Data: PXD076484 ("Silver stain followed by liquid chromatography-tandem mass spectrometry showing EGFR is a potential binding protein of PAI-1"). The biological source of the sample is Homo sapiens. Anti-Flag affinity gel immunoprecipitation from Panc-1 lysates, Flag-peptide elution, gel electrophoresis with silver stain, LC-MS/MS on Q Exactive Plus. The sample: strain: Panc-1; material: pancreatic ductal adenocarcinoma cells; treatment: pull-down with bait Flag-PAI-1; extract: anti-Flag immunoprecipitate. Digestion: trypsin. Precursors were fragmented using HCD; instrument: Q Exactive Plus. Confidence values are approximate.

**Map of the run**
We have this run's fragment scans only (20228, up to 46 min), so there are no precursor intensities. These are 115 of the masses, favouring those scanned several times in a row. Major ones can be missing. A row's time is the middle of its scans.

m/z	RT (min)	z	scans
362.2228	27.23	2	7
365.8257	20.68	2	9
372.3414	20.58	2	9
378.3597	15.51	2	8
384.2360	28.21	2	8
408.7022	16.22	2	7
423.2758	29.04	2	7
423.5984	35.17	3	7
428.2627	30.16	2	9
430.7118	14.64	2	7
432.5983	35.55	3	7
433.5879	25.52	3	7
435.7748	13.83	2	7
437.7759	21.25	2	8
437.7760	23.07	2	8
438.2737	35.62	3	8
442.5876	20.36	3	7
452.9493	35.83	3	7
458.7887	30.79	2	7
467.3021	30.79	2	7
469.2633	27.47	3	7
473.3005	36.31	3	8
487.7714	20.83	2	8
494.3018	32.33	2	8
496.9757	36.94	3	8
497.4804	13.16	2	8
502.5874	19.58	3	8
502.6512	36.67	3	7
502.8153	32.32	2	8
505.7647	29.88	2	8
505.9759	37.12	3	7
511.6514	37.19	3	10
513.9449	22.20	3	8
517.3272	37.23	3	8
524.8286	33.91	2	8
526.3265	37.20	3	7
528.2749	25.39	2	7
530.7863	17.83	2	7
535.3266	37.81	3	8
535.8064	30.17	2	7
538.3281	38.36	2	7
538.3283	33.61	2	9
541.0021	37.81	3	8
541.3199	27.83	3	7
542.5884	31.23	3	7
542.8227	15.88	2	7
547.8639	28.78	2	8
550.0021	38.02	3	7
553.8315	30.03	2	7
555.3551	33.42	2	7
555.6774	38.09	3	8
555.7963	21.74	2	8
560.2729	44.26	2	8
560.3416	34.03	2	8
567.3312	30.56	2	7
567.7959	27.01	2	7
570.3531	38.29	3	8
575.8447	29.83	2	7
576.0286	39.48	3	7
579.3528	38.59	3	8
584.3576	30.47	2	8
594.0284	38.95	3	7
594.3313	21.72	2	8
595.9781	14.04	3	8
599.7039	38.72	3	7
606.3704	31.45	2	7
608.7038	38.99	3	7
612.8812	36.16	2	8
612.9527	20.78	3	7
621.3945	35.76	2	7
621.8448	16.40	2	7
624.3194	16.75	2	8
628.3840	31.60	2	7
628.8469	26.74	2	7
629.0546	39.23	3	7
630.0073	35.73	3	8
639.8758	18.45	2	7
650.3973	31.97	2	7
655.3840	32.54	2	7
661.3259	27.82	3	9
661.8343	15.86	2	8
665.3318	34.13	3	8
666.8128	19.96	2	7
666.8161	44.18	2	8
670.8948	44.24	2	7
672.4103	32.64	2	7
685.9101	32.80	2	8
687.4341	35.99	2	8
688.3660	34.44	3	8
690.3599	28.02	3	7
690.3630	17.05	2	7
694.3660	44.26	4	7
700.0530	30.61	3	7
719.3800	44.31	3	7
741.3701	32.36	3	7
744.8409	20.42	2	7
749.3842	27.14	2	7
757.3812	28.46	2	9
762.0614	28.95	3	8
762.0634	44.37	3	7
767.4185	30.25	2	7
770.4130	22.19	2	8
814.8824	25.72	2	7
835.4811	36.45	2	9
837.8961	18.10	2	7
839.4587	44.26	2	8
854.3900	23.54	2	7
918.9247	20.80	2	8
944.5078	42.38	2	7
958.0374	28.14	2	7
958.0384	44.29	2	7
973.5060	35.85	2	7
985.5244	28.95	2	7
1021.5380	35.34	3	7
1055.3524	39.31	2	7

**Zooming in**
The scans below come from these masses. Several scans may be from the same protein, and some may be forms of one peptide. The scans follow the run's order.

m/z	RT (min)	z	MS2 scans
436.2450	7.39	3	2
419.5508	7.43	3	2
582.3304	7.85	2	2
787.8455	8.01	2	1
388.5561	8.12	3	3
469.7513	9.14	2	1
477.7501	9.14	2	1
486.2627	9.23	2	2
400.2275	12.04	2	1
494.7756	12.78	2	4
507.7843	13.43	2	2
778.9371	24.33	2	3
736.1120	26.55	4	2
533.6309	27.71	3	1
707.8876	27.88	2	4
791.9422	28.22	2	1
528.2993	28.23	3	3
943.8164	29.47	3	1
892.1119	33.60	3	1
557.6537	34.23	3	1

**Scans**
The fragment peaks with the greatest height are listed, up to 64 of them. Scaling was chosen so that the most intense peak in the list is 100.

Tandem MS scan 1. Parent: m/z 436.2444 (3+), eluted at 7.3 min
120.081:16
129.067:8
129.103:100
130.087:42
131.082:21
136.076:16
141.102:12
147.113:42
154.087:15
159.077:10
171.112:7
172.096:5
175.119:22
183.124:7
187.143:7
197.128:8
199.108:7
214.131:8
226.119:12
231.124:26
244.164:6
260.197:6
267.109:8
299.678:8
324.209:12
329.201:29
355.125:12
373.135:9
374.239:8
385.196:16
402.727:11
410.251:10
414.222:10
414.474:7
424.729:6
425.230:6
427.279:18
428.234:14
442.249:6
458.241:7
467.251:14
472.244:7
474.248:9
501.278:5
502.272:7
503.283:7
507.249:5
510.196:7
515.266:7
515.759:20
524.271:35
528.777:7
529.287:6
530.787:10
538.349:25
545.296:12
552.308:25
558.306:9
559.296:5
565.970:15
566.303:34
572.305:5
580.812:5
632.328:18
Annotation: 147.113 [y(1)]; 260.197 [y(2)]; 374.239 [y(3)]; 503.283 [y(4)]; 632.328 [y(5)]; 385.196 [y(6)++]; 183.124 [b(1)]; 410.251 [b(3)]; 538.349 [b(4)]; 402.727 [b(6)++]; 467.251 [b(7)++]; 524.271 [b(8)++]; 580.812 [b(9)++]; 129.103 [y(1)-H2O]; 130.087 [y(1)-NH3]; 329.201 [b(5)-H2O++]; 458.241 [b(7)-H2O++]; 515.266 [b(8)-H2O++]; 515.759 [b(8)-NH3++]; 572.305 [b(9)-NH3++]; 355.125 [int. EEN-H2O]; 373.135 [int. EEN]; 510.196 [int. HEEN]
Top candidate: (+26.02)-RLNKHEENLK (likely)

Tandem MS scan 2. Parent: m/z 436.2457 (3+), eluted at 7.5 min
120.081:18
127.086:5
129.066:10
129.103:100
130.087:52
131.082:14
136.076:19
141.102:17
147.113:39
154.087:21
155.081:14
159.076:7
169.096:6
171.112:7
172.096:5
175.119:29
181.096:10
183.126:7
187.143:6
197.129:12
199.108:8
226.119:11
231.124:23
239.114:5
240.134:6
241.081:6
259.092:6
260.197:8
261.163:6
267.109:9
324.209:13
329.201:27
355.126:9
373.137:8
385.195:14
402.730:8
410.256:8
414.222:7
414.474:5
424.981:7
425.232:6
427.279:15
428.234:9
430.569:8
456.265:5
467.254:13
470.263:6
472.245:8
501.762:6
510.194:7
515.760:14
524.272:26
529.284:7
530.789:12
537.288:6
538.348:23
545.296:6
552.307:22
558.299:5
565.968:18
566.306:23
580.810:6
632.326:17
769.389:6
Annotation: 147.113 [y(1)]; 260.197 [y(2)]; 632.326 [y(5)]; 769.389 [y(6)]; 385.195 [y(6)++]; 183.126 [b(1)]; 410.256 [b(3)]; 538.348 [b(4)]; 402.730 [b(6)++]; 467.254 [b(7)++]; 524.272 [b(8)++]; 580.810 [b(9)++]; 129.103 [y(1)-H2O]; 130.087 [y(1)-NH3]; 261.163 [b(4)-NH3++]; 329.201 [b(5)-H2O++]; 515.760 [b(8)-NH3++]; 430.569 [precursor-NH3+++]; 355.126 [int. EEN-H2O]; 373.137 [int. EEN]; 510.194 [int. HEEN]
Top candidate: (+26.02)-RLNKHEENLK (likely)

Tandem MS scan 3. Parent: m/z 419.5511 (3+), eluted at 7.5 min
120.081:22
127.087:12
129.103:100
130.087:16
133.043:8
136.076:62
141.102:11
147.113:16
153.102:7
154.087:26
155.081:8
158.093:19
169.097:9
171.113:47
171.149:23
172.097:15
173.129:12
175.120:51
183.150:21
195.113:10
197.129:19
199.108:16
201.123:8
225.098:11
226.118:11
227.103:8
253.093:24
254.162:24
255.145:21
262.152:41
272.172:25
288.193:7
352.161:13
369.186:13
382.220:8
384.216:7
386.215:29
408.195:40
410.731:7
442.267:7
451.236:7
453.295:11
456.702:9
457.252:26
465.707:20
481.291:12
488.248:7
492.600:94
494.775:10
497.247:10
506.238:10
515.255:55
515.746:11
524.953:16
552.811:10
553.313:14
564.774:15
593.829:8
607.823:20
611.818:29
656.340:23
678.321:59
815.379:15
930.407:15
Annotation: 175.120 [y(1)]; 272.172 [y(2)]; 386.215 [y(3)]; 515.255 [y(4)]; 678.321 [y(5)]; 815.379 [y(6)]; 408.195 [y(6)++]; 930.407 [y(7)]; 465.707 [y(7)++]; 564.774 [y(9)++]; 442.267 [b(4)]; 158.093 [y(1)-NH3]; 254.162 [y(2)-H2O]; 255.145 [y(2)-NH3]; 369.186 [y(3)-NH3]; 497.247 [y(4)-H2O]; 456.702 [y(7)-H2O++]; 506.238 [y(8)-H2O++]; 352.161 [int. VDH]; 136.076 [immonium Y]
Top candidate: KVVDHYENPR (confident)

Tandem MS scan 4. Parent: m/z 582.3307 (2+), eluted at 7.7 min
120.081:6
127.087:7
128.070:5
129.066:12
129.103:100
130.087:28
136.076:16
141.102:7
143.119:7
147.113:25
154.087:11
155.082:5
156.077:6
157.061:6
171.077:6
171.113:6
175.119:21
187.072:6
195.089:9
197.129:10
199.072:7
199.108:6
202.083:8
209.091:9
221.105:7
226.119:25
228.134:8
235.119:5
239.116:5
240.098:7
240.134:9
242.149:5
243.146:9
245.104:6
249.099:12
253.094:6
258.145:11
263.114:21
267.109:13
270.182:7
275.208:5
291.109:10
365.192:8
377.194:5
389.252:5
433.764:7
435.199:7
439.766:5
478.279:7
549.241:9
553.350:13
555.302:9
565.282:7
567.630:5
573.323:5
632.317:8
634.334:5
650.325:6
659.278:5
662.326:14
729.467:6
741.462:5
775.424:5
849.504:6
Annotation: 147.113 [y(1)]; 729.467 [y(7)]; 435.199 [b(3)]; 549.241 [b(5)]; 662.326 [b(6)]; 129.103 [y(1)-H2O]; 130.087 [y(1)-NH3]; 634.334 [a(6)]; 573.323 [precursor-H2O++]; 136.076 [immonium Y]
Top candidate: RDYGGINKLK (probable)

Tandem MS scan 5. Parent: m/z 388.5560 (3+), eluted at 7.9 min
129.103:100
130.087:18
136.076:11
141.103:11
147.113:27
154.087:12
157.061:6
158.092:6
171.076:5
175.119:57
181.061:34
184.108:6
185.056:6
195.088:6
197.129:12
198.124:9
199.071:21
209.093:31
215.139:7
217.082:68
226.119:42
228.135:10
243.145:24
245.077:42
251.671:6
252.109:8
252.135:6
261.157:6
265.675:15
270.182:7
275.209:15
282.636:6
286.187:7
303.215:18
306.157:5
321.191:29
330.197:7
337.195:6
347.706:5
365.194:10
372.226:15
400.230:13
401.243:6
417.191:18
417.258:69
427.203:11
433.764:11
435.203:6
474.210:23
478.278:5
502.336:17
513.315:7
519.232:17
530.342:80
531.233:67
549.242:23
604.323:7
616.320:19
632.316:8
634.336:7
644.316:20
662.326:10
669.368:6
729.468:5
The same neutral mass as scan 4, in a different charge state and at about the same time. Recurring here: scan 4's b(3), b(5), b(6), y(1) and y(7).
Annotation: 147.113 [y(1)]; 502.336 [y(4)]; 251.671 [y(4)++]; 729.468 [y(7)]; 435.203 [b(3)]; 549.242 [b(5)]; 662.326 [b(6)]; 129.103 [y(1)-H2O]; 130.087 [y(1)-NH3]; 417.191 [b(3)-H2O]; 474.210 [b(4)-H2O]; 531.233 [b(5)-H2O]; 644.316 [b(6)-H2O]; 634.336 [a(6)]; 228.135 [int. GGI]; 136.076 [immonium Y]
Top candidate: RDYGGINKLK (probable)

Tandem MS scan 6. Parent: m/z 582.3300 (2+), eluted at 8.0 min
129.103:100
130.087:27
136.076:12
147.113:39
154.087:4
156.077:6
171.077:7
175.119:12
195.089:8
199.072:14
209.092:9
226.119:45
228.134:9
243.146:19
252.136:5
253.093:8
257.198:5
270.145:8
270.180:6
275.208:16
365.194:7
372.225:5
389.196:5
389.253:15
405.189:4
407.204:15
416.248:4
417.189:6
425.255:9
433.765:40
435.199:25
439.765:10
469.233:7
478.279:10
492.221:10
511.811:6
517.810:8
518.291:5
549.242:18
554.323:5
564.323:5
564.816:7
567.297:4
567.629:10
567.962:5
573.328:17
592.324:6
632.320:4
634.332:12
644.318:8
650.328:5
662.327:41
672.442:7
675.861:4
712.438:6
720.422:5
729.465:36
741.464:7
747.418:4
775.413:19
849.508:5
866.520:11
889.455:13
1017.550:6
Annotation: 147.113 [y(1)]; 275.208 [y(2)]; 672.442 [y(6)]; 729.465 [y(7)]; 435.199 [b(3)]; 492.221 [b(4)]; 549.242 [b(5)]; 662.327 [b(6)]; 889.455 [b(8)]; 1017.550 [b(9)]; 129.103 [y(1)-H2O]; 130.087 [y(1)-NH3]; 257.198 [y(2)-H2O]; 712.438 [y(7)-NH3]; 417.189 [b(3)-H2O]; 644.318 [b(6)-H2O]; 407.204 [a(3)]; 634.332 [a(6)]; 573.328 [precursor-H2O++]; 228.134 [int. GGI]; 136.076 [immonium Y]
Top candidate: RDYGGINLKK (possible); else RDYGGINKLK (unlikely)
The order of two neighbouring residues is in doubt.

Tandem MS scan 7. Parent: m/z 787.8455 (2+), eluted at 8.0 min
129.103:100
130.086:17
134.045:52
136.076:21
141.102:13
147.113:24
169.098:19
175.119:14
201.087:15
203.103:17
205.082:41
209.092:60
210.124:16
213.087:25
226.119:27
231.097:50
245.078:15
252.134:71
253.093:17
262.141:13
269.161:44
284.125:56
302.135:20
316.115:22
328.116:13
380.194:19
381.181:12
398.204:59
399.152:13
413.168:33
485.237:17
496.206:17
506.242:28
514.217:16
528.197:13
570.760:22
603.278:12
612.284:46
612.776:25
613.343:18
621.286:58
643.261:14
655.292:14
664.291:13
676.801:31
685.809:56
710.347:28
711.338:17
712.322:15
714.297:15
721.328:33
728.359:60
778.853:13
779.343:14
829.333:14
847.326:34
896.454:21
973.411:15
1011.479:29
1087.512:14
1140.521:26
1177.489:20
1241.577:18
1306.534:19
Annotation: 134.045 [y(1)]; 205.082 [y(2)]; 847.326 [y(8)]; 1177.489 [y(11)]; 1306.534 [y(12)]; 269.161 [b(2)]; 398.204 [b(3)]; 485.237 [b(4)]; 728.359 [b(6)]; 896.454 [b(8)]; 1011.479 [b(9)]; 506.242 [b(9)++]; 1140.521 [b(10)]; 570.760 [b(10)++]; 1241.577 [b(11)]; 621.286 [b(11)++]; 685.809 [b(12)++]; 721.328 [b(13)++]; 316.115 [y(3)-H2O]; 252.134 [b(2)-NH3]; 380.194 [b(3)-H2O]; 381.181 [b(3)-NH3]; 710.347 [b(6)-H2O]; 711.338 [b(6)-NH3]; 612.284 [b(11)-H2O++]; 612.776 [b(11)-NH3++]; 676.801 [b(12)-H2O++]; 712.322 [b(13)-H2O++]; 141.102 [int. PA-CO]; 169.098 [int. PA]; 201.087 [int. EA]; 203.103 [int. ET-CO]; 213.087 [int. DP]; 231.097 [int. ET]; 245.078 [int. DE]; 284.125 [int. DPA]; 302.135 [int. TEA]; 399.152 [int. DPAD]; 413.168 [int. PADE]; 514.217 [int. PADET]; 643.261 [int. PADETE]
Top candidate: (+26.02)-NKESKDPADETEAD (probable)

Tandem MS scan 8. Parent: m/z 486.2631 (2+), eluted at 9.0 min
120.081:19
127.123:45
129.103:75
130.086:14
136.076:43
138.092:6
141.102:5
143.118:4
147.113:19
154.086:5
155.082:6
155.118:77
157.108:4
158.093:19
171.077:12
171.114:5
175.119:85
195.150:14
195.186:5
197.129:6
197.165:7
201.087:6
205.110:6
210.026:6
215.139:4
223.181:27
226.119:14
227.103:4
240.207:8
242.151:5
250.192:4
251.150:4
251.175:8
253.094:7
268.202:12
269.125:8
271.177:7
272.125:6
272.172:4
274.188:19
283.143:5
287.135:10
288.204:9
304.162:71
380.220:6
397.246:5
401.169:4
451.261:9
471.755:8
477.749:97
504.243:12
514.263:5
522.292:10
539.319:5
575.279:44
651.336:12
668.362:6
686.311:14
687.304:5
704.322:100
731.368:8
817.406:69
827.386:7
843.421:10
Annotation: 175.119 [y(1)]; 304.162 [y(2)]; 504.243 [y(4)]; 575.279 [y(5)]; 704.322 [y(6)]; 817.406 [y(7)]; 155.118 [b(1)]; 268.202 [b(2)]; 397.246 [b(3)]; 539.319 [b(5)]; 668.362 [b(6)]; 157.108 [y(1)-H2O]; 158.093 [y(1)-NH3]; 287.135 [y(2)-NH3]; 686.311 [y(6)-H2O]; 250.192 [b(2)-H2O]; 251.175 [b(2)-NH3]; 380.220 [b(3)-NH3]; 522.292 [b(5)-NH3]; 651.336 [b(6)-NH3]; 127.123 [a(1)]; 240.207 [a(2)]; 477.749 [precursor-NH3++]; 201.087 [int. EA]; 272.125 [int. EAA]; 401.169 [int. EAAE]
Top candidate: (+26.02)-KLEAAEER (probable)

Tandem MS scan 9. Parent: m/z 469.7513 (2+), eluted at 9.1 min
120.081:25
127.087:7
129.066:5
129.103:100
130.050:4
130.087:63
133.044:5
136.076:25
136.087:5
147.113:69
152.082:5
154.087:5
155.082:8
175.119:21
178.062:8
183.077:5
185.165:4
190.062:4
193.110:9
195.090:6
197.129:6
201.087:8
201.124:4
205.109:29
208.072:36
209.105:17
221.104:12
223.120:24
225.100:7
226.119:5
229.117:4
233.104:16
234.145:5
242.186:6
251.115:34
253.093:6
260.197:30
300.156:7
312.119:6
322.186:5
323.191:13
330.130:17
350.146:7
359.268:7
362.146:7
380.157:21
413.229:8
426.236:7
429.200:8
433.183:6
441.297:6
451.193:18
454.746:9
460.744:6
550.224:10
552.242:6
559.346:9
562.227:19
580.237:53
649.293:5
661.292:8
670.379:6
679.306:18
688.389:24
Annotation: 147.113 [y(1)]; 260.197 [y(2)]; 359.268 [y(3)]; 559.346 [y(5)]; 688.389 [y(6)]; 413.229 [y(7)++]; 251.115 [b(2)]; 380.157 [b(3)]; 451.193 [b(4)]; 580.237 [b(5)]; 679.306 [b(6)]; 129.103 [y(1)-H2O]; 130.087 [y(1)-NH3]; 242.186 [y(2)-H2O]; 670.379 [y(6)-H2O]; 233.104 [b(2)-H2O]; 362.146 [b(3)-H2O]; 433.183 [b(4)-H2O]; 562.227 [b(5)-H2O]; 661.292 [b(6)-H2O]; 223.120 [a(2)]; 552.242 [a(5)]; 460.744 [precursor-H2O++]; 183.077 [int. EA-H2O]; 201.087 [int. EA]; 201.124 [int. EV-CO]; 229.117 [int. EV]; 300.156 [int. AEV]; 312.119 [int. EAE-H2O]; 330.130 [int. EAE]; 429.200 [int. EAEV]
Top candidate: (+26.02)-SHEAEVLK (probable)

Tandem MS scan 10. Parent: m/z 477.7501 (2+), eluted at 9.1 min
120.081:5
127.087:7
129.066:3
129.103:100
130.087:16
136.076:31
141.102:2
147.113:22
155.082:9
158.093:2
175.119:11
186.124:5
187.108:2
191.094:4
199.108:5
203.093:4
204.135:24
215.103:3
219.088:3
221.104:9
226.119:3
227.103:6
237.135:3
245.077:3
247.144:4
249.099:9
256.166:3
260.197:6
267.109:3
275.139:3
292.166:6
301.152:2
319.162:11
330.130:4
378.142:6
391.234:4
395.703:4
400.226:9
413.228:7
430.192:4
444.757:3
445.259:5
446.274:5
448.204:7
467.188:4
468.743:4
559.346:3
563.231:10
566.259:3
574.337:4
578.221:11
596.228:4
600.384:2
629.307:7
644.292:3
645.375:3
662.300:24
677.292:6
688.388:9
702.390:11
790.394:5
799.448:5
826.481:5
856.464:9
Relative to scan 9, this peptide measures about 16.00 Da heavier. Recurring here: scan 9's y(1), y(2), y(5), y(6) and y(7)++. Moved by the same mass: that scan's b(2) to 267.109, b(4) to 467.188, b(5) to 596.228.
Annotation: 147.113 [y(1)]; 260.197 [y(2)]; 559.346 [y(5)]; 688.388 [y(6)]; 413.228 [y(7)++]; 267.109 [b(2)]; 467.188 [b(4)]; 596.228 [b(5)]; 129.103 [y(1)-H2O]; 130.087 [y(1)-NH3]; 249.099 [b(2)-H2O]; 378.142 [b(3)-H2O]; 578.221 [b(5)-H2O]; 677.292 [b(6)-H2O]; 468.743 [precursor-H2O++]; 330.130 [int. EAE]
Top candidate: (+42.01)-SHEAEVLK (probable)

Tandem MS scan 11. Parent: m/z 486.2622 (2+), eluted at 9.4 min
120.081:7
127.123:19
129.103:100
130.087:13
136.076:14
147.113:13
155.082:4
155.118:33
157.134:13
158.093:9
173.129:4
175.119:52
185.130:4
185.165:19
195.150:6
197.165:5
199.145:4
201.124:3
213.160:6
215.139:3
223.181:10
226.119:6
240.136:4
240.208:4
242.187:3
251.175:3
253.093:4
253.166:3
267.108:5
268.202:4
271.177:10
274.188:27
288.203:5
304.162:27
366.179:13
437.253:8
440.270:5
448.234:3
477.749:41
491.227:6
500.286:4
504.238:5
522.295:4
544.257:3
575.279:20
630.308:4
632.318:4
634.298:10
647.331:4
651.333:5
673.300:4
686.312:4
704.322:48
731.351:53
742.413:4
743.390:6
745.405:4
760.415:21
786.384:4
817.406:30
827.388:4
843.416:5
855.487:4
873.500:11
The same precursor as scan 8 and at about the same time. Recurring here: scan 8's b(1), b(2), y(1), y(2), y(4), y(5), y(6) and y(7).
Annotation: 175.119 [y(1)]; 304.162 [y(2)]; 504.238 [y(4)]; 575.279 [y(5)]; 704.322 [y(6)]; 817.406 [y(7)]; 155.118 [b(1)]; 268.202 [b(2)]; 158.093 [y(1)-NH3]; 686.312 [y(6)-H2O]; 251.175 [b(2)-NH3]; 522.295 [b(5)-NH3]; 651.333 [b(6)-NH3]; 127.123 [a(1)]; 240.208 [a(2)]; 477.749 [precursor-NH3++]
Top candidate: (+26.02)-KLEAAEER (probable)

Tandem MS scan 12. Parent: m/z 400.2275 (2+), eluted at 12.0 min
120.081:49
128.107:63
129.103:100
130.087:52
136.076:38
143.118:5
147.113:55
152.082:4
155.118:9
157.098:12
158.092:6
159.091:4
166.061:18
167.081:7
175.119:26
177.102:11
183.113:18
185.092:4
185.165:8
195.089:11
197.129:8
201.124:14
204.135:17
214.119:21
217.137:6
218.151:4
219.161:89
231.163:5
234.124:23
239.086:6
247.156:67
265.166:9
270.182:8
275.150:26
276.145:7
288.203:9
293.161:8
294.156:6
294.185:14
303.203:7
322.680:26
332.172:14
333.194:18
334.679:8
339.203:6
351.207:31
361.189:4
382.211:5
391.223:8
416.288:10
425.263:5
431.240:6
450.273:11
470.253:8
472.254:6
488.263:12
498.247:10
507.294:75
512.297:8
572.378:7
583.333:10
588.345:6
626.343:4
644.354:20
Annotation: 147.113 [y(1)]; 294.185 [y(2)]; 351.207 [y(3)]; 450.273 [y(4)]; 507.294 [y(5)]; 644.354 [y(6)]; 322.680 [y(6)++]; 293.161 [b(2)]; 129.103 [y(1)-H2O]; 130.087 [y(1)-NH3]; 333.194 [y(3)-H2O]; 275.150 [b(2)-H2O]; 332.172 [b(3)-H2O]; 431.240 [b(4)-H2O]; 488.263 [b(5)-H2O]; 128.107 [a(1)]; 265.166 [a(2)]; 391.223 [precursor-H2O++]; 157.098 [int. GV]; 195.089 [int. HG]; 214.119 [int. GVG]; 294.156 [int. HGV]; 361.189 [int. GVGF]; 120.081 [immonium F]
Top candidate: (+42.01)-IHGVGFK (probable)

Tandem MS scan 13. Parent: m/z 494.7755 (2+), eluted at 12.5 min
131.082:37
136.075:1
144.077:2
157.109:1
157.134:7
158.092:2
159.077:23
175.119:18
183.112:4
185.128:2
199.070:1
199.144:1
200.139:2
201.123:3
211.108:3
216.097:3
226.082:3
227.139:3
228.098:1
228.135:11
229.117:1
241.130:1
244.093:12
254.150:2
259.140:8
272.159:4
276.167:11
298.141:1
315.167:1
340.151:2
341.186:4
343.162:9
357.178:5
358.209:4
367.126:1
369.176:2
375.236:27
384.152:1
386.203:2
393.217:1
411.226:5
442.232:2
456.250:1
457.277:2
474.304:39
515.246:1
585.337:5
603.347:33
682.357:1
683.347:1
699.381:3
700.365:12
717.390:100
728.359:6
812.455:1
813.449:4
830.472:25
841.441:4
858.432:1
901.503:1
Annotation: 175.119 [y(1)]; 276.167 [y(2)]; 375.236 [y(3)]; 474.304 [y(4)]; 603.347 [y(5)]; 717.390 [y(6)]; 830.472 [y(7)]; 901.503 [y(8)]; 159.077 [b(2)]; 272.159 [b(3)]; 386.203 [b(4)]; 515.246 [b(5)]; 157.109 [y(1)-H2O]; 158.092 [y(1)-NH3]; 259.140 [y(2)-NH3]; 358.209 [y(3)-NH3]; 457.277 [y(4)-NH3]; 585.337 [y(5)-H2O]; 699.381 [y(6)-H2O]; 700.365 [y(6)-NH3]; 813.449 [y(7)-NH3]; 254.150 [b(3)-H2O]; 369.176 [b(4)-NH3]; 131.082 [a(2)]; 157.134 [int. AI-CO]; 183.112 [int. VT-H2O]; 185.128 [int. AI]; 199.144 [int. VV]; 200.139 [int. IN-CO]; 201.123 [int. VT]; 211.108 [int. EV-H2O]; 216.097 [int. NE-CO]; 226.082 [int. NE-H2O]; 228.135 [int. IN]; 229.117 [int. EV]; 244.093 [int. NE]; 343.162 [int. NEV]; 357.178 [int. INE]; 442.232 [int. NEVV]
Top candidate: SAINEVVTR (confident)

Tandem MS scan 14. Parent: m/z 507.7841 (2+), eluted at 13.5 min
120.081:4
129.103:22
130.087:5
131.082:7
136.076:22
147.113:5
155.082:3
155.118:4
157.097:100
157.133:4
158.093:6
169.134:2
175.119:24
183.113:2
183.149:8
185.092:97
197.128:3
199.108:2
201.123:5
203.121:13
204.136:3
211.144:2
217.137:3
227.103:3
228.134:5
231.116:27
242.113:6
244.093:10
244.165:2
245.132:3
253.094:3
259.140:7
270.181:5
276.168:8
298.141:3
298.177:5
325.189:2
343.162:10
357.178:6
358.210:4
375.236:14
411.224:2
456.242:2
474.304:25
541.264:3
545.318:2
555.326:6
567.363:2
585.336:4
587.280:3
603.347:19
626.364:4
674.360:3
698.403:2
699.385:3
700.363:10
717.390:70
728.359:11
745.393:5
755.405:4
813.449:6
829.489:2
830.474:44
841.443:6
Against scan 13, the neutral mass is about 26.02 Da heavier. Shared peaks include that scan's y(1), y(2), y(3), y(4), y(5), y(6) and y(7). Shifted by that mass: that scan's b(2) to 185.092, b(3) to 298.177, b(5) to 541.264.
Annotation: 175.119 [y(1)]; 276.168 [y(2)]; 375.236 [y(3)]; 474.304 [y(4)]; 603.347 [y(5)]; 717.390 [y(6)]; 830.474 [y(7)]; 185.092 [b(2)]; 298.177 [b(3)]; 541.264 [b(5)]; 158.093 [y(1)-NH3]; 259.140 [y(2)-NH3]; 358.210 [y(3)-NH3]; 585.336 [y(5)-H2O]; 699.385 [y(6)-H2O]; 700.363 [y(6)-NH3]; 813.449 [y(7)-NH3]; 157.097 [a(2)]; 270.181 [a(3)]; 183.113 [int. VT-H2O]; 201.123 [int. VT]; 228.134 [int. IN]; 244.093 [int. NE]; 343.162 [int. NEV]; 357.178 [int. INE]
Top candidate: (+26.02)-SAINEVVTR (likely)

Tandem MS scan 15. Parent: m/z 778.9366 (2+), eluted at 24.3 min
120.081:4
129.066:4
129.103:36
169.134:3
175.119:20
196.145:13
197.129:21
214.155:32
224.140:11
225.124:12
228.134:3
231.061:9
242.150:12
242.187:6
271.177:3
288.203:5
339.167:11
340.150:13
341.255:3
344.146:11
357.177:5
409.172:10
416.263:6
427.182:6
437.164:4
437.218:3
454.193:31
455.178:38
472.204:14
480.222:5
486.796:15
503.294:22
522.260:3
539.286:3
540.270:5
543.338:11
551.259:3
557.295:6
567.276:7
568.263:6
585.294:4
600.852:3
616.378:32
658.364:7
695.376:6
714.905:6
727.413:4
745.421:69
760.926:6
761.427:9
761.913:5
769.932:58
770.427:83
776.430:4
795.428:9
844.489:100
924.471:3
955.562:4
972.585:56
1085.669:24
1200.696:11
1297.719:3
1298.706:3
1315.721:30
Annotation: 175.119 [y(1)]; 288.203 [y(2)]; 416.263 [y(3)]; 503.294 [y(4)]; 616.378 [y(5)]; 745.421 [y(6)]; 844.489 [y(7)]; 972.585 [y(8)]; 486.796 [y(8)++]; 1085.669 [y(9)]; 543.338 [y(9)++]; 1200.696 [y(10)]; 600.852 [y(10)++]; 1315.721 [y(11)]; 658.364 [y(11)++]; 714.905 [y(12)++]; 242.150 [b(2)]; 357.177 [b(3)]; 472.204 [b(4)]; 585.294 [b(5)]; 271.177 [y(2)-NH3]; 727.413 [y(6)-H2O]; 955.562 [y(8)-NH3]; 1297.719 [y(11)-H2O]; 1298.706 [y(11)-NH3]; 224.140 [b(2)-H2O]; 225.124 [b(2)-NH3]; 339.167 [b(3)-H2O]; 340.150 [b(3)-NH3]; 454.193 [b(4)-H2O]; 455.178 [b(4)-NH3]; 567.276 [b(5)-H2O]; 568.263 [b(5)-NH3]; 695.376 [b(6)-H2O]; 795.428 [b(7)-NH3]; 924.471 [b(8)-NH3]; 214.155 [a(2)]; 557.295 [a(5)]; 769.932 [precursor-H2O++]; 770.427 [precursor-NH3++]; 231.061 [int. DD]; 242.187 [int. LK]; 341.255 [int. LKV]; 344.146 [int. LDD]
Top candidate: QLDDLKVELSQLR (confident)

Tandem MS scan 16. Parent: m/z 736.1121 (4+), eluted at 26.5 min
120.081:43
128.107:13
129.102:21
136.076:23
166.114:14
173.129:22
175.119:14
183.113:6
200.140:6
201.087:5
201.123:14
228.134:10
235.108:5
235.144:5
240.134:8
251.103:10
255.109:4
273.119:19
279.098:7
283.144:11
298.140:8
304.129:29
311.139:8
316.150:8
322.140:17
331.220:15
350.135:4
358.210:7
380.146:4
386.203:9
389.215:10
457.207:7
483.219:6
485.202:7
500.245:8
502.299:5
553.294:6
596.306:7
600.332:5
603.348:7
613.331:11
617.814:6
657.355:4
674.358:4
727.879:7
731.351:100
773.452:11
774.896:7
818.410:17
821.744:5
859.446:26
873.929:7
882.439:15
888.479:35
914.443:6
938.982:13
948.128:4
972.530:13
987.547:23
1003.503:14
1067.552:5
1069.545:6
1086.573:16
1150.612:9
Annotation: 175.119 [y(1)]; 331.220 [y(2)]; 166.114 [y(2)++]; 553.294 [y(10)++]; 617.814 [y(11)++]; 674.358 [y(12)++]; 774.896 [y(14)++]; 818.410 [y(15)++]; 882.439 [y(16)++]; 938.982 [y(17)++]; 1003.503 [y(18)++]; 1067.552 [y(19)++]; 821.744 [y(22)+++]; 914.443 [y(24)+++]; 948.128 [y(25)+++]; 201.123 [b(2)]; 316.150 [b(3)]; 873.929 [y(16)-NH3++]; 183.113 [b(2)-H2O]; 298.140 [b(3)-H2O]; 173.129 [a(2)]; 350.135 [int. DYA]; 380.146 [int. TDY]; 136.076 [immonium Y]
Top candidate: VTDYAEEKEIQSSNLETAMSVIGDRR (confident)

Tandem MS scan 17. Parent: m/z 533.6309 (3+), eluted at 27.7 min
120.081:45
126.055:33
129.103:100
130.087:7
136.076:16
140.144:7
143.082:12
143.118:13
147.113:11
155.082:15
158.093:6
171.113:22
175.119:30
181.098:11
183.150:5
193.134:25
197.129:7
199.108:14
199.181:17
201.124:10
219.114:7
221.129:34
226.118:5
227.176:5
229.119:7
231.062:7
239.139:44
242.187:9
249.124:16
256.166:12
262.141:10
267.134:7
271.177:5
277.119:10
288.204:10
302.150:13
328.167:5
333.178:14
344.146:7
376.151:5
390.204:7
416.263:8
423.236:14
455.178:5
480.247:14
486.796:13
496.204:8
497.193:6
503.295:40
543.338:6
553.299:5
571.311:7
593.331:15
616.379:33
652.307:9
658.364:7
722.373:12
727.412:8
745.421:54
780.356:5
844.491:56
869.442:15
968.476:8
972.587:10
Compared with scan 15, the neutral mass is about 42.01 Da heavier. Recurring here: that scan's y(4), y(5), y(6), y(7), y(8), y(8)++, y(9)++ and y(11)++.
Annotation: 175.119 [y(1)]; 288.204 [y(2)]; 416.263 [y(3)]; 503.295 [y(4)]; 616.379 [y(5)]; 745.421 [y(6)]; 844.491 [y(7)]; 972.587 [y(8)]; 486.796 [y(8)++]; 543.338 [y(9)++]; 658.364 [y(11)++]; 158.093 [y(1)-NH3]; 271.177 [y(2)-NH3]; 727.412 [y(6)-H2O]; 267.134 [b(2)-NH3]; 496.204 [b(4)-H2O]; 497.193 [b(4)-NH3]; 143.082 [a(1)]; 256.166 [a(2)]; 344.146 [int. LDD]
Top candidate: (+42.01)-QLDDLKVELSQLR (likely)

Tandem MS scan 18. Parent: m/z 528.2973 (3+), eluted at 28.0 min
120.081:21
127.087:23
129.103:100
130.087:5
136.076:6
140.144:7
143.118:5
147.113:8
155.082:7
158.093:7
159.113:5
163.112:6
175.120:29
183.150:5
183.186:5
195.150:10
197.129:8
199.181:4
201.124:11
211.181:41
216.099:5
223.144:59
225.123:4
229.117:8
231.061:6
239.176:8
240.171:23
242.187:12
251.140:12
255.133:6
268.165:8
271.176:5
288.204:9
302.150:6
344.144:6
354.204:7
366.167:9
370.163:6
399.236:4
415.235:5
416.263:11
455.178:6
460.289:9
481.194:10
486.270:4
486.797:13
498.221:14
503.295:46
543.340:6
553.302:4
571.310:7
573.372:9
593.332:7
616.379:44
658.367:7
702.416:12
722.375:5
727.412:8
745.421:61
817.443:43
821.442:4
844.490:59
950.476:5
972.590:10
Against scan 15, this peptide measures about 26.01 Da heavier. Shared peaks include scan 15's y(4), y(5), y(6), y(7), y(8), y(8)++, y(9)++ and y(11)++. Moved by the same mass: scan 15's b(2) to 268.165, b(4) to 498.221.
Annotation: 175.120 [y(1)]; 288.204 [y(2)]; 416.263 [y(3)]; 503.295 [y(4)]; 616.379 [y(5)]; 745.421 [y(6)]; 844.490 [y(7)]; 972.590 [y(8)]; 486.797 [y(8)++]; 543.340 [y(9)++]; 658.367 [y(11)++]; 155.082 [b(1)]; 268.165 [b(2)]; 498.221 [b(4)]; 158.093 [y(1)-NH3]; 271.176 [y(2)-NH3]; 399.236 [y(3)-NH3]; 486.270 [y(4)-NH3]; 727.412 [y(6)-H2O]; 251.140 [b(2)-NH3]; 366.167 [b(3)-NH3]; 481.194 [b(4)-NH3]; 722.375 [b(6)-NH3]; 821.442 [b(7)-NH3]; 127.087 [a(1)]; 240.171 [a(2)]; 201.124 [int. LS]; 216.099 [int. SQ]; 229.117 [int. LD]; 231.061 [int. DD]; 242.187 [int. LK]; 344.144 [int. LDD]
Top candidate: (+26.02)-QLDDLKVELSQLR (likely)

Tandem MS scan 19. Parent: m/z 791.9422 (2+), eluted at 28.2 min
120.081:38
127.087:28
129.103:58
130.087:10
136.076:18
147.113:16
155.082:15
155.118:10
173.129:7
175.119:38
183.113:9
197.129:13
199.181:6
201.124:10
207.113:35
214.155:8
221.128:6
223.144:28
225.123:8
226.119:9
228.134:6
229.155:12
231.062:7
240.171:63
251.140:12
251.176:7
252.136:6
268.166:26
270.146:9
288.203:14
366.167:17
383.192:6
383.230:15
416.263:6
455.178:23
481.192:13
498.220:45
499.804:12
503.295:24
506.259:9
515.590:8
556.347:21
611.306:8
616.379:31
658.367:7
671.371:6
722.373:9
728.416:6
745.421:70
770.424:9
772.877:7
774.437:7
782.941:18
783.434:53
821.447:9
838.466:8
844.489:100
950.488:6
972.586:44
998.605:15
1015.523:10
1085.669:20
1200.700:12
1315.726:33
Against scan 15, this peptide measures about 26.01 Da heavier. Recurring here: scan 15's y(5), y(6), y(7), y(8), y(9), y(10), y(11) and y(11)++. Shifted by that mass: scan 15's b(2) to 268.166, b(3) to 383.192, b(4) to 498.220, b(5) to 611.306.
Annotation: 175.119 [y(1)]; 288.203 [y(2)]; 416.263 [y(3)]; 503.295 [y(4)]; 616.379 [y(5)]; 745.421 [y(6)]; 844.489 [y(7)]; 972.586 [y(8)]; 1085.669 [y(9)]; 1200.700 [y(10)]; 1315.726 [y(11)]; 658.367 [y(11)++]; 155.082 [b(1)]; 268.166 [b(2)]; 383.192 [b(3)]; 498.220 [b(4)]; 611.306 [b(5)]; 838.466 [b(7)]; 251.140 [b(2)-NH3]; 366.167 [b(3)-NH3]; 481.192 [b(4)-NH3]; 722.373 [b(6)-NH3]; 821.447 [b(7)-NH3]; 950.488 [b(8)-NH3]; 127.087 [a(1)]; 240.171 [a(2)]; 782.941 [precursor-H2O++]; 783.434 [precursor-NH3++]; 173.129 [int. LS-CO]; 183.113 [int. LS-H2O]; 201.124 [int. LS]; 231.062 [int. DD]
Top candidate: (+26.02)-QLDDLKVELSQLR (likely)

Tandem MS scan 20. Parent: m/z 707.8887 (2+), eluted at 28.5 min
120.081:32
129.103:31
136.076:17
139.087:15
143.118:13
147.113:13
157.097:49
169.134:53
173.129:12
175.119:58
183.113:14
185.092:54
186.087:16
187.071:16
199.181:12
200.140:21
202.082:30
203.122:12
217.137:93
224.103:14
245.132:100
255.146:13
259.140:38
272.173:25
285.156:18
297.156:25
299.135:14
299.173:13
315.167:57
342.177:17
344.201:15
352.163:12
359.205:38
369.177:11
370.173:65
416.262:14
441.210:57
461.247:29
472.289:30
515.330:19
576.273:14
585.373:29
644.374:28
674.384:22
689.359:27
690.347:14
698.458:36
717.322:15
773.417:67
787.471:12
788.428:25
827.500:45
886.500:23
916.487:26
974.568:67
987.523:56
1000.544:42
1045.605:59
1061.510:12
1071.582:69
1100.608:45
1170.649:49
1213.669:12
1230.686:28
Annotation: 175.119 [y(1)]; 272.173 [y(2)]; 359.205 [y(3)]; 472.289 [y(4)]; 585.373 [y(5)]; 698.458 [y(6)]; 827.500 [y(7)]; 974.568 [y(8)]; 1045.605 [y(9)]; 1230.686 [y(11)]; 185.092 [b(2)]; 370.173 [b(4)]; 441.210 [b(5)]; 717.322 [b(7)]; 255.146 [y(2)-NH3]; 342.177 [y(3)-NH3]; 1213.669 [y(11)-NH3]; 224.103 [b(3)-H2O]; 352.163 [b(4)-H2O]; 157.097 [a(2)]; 120.081 [immonium F]
Top candidate: (+26.02)-ASGQAFELILSPR (probable)

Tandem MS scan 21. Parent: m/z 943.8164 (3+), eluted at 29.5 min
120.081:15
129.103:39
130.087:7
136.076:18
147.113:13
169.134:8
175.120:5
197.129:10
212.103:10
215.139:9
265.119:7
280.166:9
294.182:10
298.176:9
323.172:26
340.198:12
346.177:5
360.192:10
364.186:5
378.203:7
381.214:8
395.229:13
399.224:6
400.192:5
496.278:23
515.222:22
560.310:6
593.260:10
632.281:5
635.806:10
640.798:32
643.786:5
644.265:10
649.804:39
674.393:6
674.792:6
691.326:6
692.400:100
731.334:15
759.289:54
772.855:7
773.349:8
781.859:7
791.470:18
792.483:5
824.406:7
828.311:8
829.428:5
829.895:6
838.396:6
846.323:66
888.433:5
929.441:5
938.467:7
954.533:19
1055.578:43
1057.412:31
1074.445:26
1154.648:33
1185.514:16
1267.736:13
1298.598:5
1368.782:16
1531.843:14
Annotation: 147.113 [y(1)]; 294.182 [y(2)]; 395.229 [y(3)]; 496.278 [y(4)]; 298.176 [y(5)++]; 692.400 [y(6)]; 791.470 [y(7)]; 954.533 [y(8)]; 1055.578 [y(9)]; 1154.648 [y(10)]; 1267.736 [y(11)]; 1368.782 [y(12)]; 1531.843 [y(13)]; 400.192 [b(3)]; 515.222 [b(4)]; 644.265 [b(5)]; 759.289 [b(6)]; 846.323 [b(7)]; 1057.412 [b(9)]; 1185.514 [b(10)]; 593.260 [b(10)++]; 1298.598 [b(11)]; 649.804 [b(11)++]; 731.334 [b(12)++]; 781.859 [b(13)++]; 838.396 [b(14)++]; 938.467 [b(16)++]; 129.103 [y(1)-H2O]; 130.087 [y(1)-NH3]; 378.203 [y(3)-NH3]; 674.393 [y(6)-H2O]; 828.311 [b(7)-H2O]; 640.798 [b(11)-H2O++]; 772.855 [b(13)-H2O++]; 773.349 [b(13)-NH3++]; 829.895 [b(14)-NH3++]; 169.134 [int. VP-CO]; 197.129 [int. VP]; 212.103 [int. PN]; 215.139 [int. TL]; 265.119 [int. YT]; 340.198 [int. PNK]; 346.177 [int. VTY-H2O]; 360.192 [int. YVP]; 364.186 [int. VTY]; 399.224 [int. PVTT]; 120.081 [immonium F]; 136.076 [immonium Y]
Top candidate: RNEDEDSPNKLYTLVTYVPVTTFK (confident)

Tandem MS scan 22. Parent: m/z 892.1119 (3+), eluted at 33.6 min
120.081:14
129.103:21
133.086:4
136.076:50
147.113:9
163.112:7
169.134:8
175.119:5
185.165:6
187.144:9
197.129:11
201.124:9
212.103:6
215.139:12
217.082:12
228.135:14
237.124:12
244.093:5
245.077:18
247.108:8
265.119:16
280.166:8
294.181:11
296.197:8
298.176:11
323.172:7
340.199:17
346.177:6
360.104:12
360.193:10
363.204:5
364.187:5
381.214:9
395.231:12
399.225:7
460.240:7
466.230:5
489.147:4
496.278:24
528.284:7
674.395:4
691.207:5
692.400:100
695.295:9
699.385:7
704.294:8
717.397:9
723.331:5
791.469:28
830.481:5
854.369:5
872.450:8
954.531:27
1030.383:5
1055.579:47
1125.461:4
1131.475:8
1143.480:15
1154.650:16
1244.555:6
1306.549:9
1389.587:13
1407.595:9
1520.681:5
Compared with scan 21, this peptide measures about 155.11 Da lighter. Shared peaks include scan 21's y(3), y(4), y(5)++, y(6), y(7), y(8), y(9) and y(10). Shifted by that mass: that scan's b(3) to 245.077 (b(2) here), b(4) to 360.104 (b(3) here), b(5) to 489.147 (b(4) here), b(7) to 691.207 (b(6) here), b(11) to 1143.480 (b(10) here).
Annotation: 147.113 [y(1)]; 294.181 [y(2)]; 395.231 [y(3)]; 496.278 [y(4)]; 298.176 [y(5)++]; 692.400 [y(6)]; 791.469 [y(7)]; 954.531 [y(8)]; 1055.579 [y(9)]; 1154.650 [y(10)]; 245.077 [b(2)]; 360.104 [b(3)]; 489.147 [b(4)]; 691.207 [b(6)]; 1143.480 [b(10)]; 1306.549 [b(11)]; 1407.595 [b(12)]; 704.294 [b(12)++]; 1520.681 [b(13)]; 129.103 [y(1)-H2O]; 674.395 [y(6)-H2O]; 1389.587 [b(12)-H2O]; 695.295 [b(12)-H2O++]; 217.082 [a(2)]; 169.134 [int. VP-CO]; 187.144 [int. TL-CO]; 197.129 [int. VP]; 201.124 [int. VT]; 212.103 [int. PN]; 215.139 [int. TL]; 237.124 [int. YT-CO]; 247.108 [int. YT-H2O]; 265.119 [int. YT]; 296.197 [int. VPV]; 340.199 [int. PNK]; 346.177 [int. VTY-H2O]; 360.193 [int. YVP]; 364.187 [int. VTY]; 399.225 [int. PVTT]; 717.397 [int. PNKLYT]; 120.081 [immonium F]; 136.076 [immonium Y]
Top candidate: N(+0.98)EDEDSPNKLYTLVTYVPVTTFK (confident)

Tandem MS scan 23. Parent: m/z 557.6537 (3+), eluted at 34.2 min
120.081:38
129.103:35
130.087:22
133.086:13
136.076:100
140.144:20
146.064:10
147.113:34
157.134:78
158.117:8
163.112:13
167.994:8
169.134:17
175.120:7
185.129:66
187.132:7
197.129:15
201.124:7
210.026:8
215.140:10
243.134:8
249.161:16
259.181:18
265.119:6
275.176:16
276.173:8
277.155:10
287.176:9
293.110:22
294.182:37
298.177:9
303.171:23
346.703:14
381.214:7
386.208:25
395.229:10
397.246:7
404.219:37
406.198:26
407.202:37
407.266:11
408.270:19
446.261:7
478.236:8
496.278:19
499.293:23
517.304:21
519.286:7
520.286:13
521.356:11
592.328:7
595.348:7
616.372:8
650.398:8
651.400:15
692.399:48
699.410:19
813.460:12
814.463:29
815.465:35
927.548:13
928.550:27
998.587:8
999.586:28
Against scan 21, the neutral mass is about 1158.49 Da lighter. Shared peaks include that scan's y(1), y(2), y(3), y(4), y(5)++ and y(6).
Annotation: 147.113 [y(1)]; 294.182 [y(2)]; 395.229 [y(3)]; 496.278 [y(4)]; 595.348 [y(5)]; 298.177 [y(5)++]; 692.399 [y(6)]; 346.703 [y(6)++]; 303.171 [b(2)]; 404.219 [b(3)]; 517.304 [b(4)]; 616.372 [b(5)]; 129.103 [y(1)-H2O]; 130.087 [y(1)-NH3]; 276.173 [y(2)-H2O]; 277.155 [y(2)-NH3]; 519.286 [y(9)-H2O++]; 386.208 [b(3)-H2O]; 499.293 [b(4)-H2O]; 699.410 [b(6)-H2O]; 275.176 [a(2)]; 169.134 [int. VP-CO]; 197.129 [int. VP]; 201.124 [int. VT]; 215.140 [int. TL]; 265.119 [int. YT]; 397.246 [int. VPVT]; 120.081 [immonium F]; 136.076 [immonium Y]
Top candidate: (+26.02)-LYTLVTYVPVTTFK (probable)

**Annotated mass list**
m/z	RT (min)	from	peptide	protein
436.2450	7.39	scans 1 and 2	(+26.02)-RLNKHEENLK (uncertain)	RPL35, if the peptide is right
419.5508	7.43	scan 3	KVVDHYENPR	ISCU
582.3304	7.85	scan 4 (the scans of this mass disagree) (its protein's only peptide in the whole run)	RDYGGINKLK	MGAM2 (rests on one peptide)
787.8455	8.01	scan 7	(+26.02)-NKESKDPADETEAD	STMN1
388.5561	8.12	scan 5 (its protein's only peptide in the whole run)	RDYGGINKLK	MGAM2 (rests on one peptide)
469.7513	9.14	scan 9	(+26.02)-SHEAEVLK	STMN1
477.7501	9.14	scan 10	(+42.01)-SHEAEVLK	STMN1
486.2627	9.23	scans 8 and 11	(+26.02)-KLEAAEER	STMN1 (or a close relative)
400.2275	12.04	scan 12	(+42.01)-IHGVGFK	RPL31
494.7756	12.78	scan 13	SAINEVVTR	RPL31
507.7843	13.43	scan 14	(+26.02)-SAINEVVTR (uncertain)	RPL31, if the peptide is right
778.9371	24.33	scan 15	QLDDLKVELSQLR	RPL35
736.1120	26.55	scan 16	VTDYAEEKEIQSSNLETAMSVIGDRR	HYPK
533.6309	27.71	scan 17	(+42.01)-QLDDLKVELSQLR (uncertain)	RPL35, if the peptide is right
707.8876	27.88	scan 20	(+26.02)-ASGQAFELILSPR	STMN1
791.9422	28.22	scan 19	(+26.02)-QLDDLKVELSQLR (uncertain)	RPL35, if the peptide is right
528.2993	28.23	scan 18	(+26.02)-QLDDLKVELSQLR (uncertain)	RPL35, if the peptide is right
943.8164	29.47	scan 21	RNEDEDSPNKLYTLVTYVPVTTFK	RPL31
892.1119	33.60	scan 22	N(+0.98)EDEDSPNKLYTLVTYVPVTTFK	RPL31
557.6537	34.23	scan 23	(+26.02)-LYTLVTYVPVTTFK	RPL31

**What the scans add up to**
- Scans 7, 8, 9, 10, 11 and 20: 4 peptides of Stathmin (STMN1, P16949). These scans cover residues 15-27, 53-60, 63-70 and 136-149 of its 149 residues. 1 of the peptides could also come from a close relative.
- Scans 12, 13, 21, 22 and 23: 5 peptides of Large ribosomal subunit protein eL31 (RPL31, P62899). These scans cover residues 15-23, 33-39 and 92-115 of its 125 residues. Scan 14 may belong here too.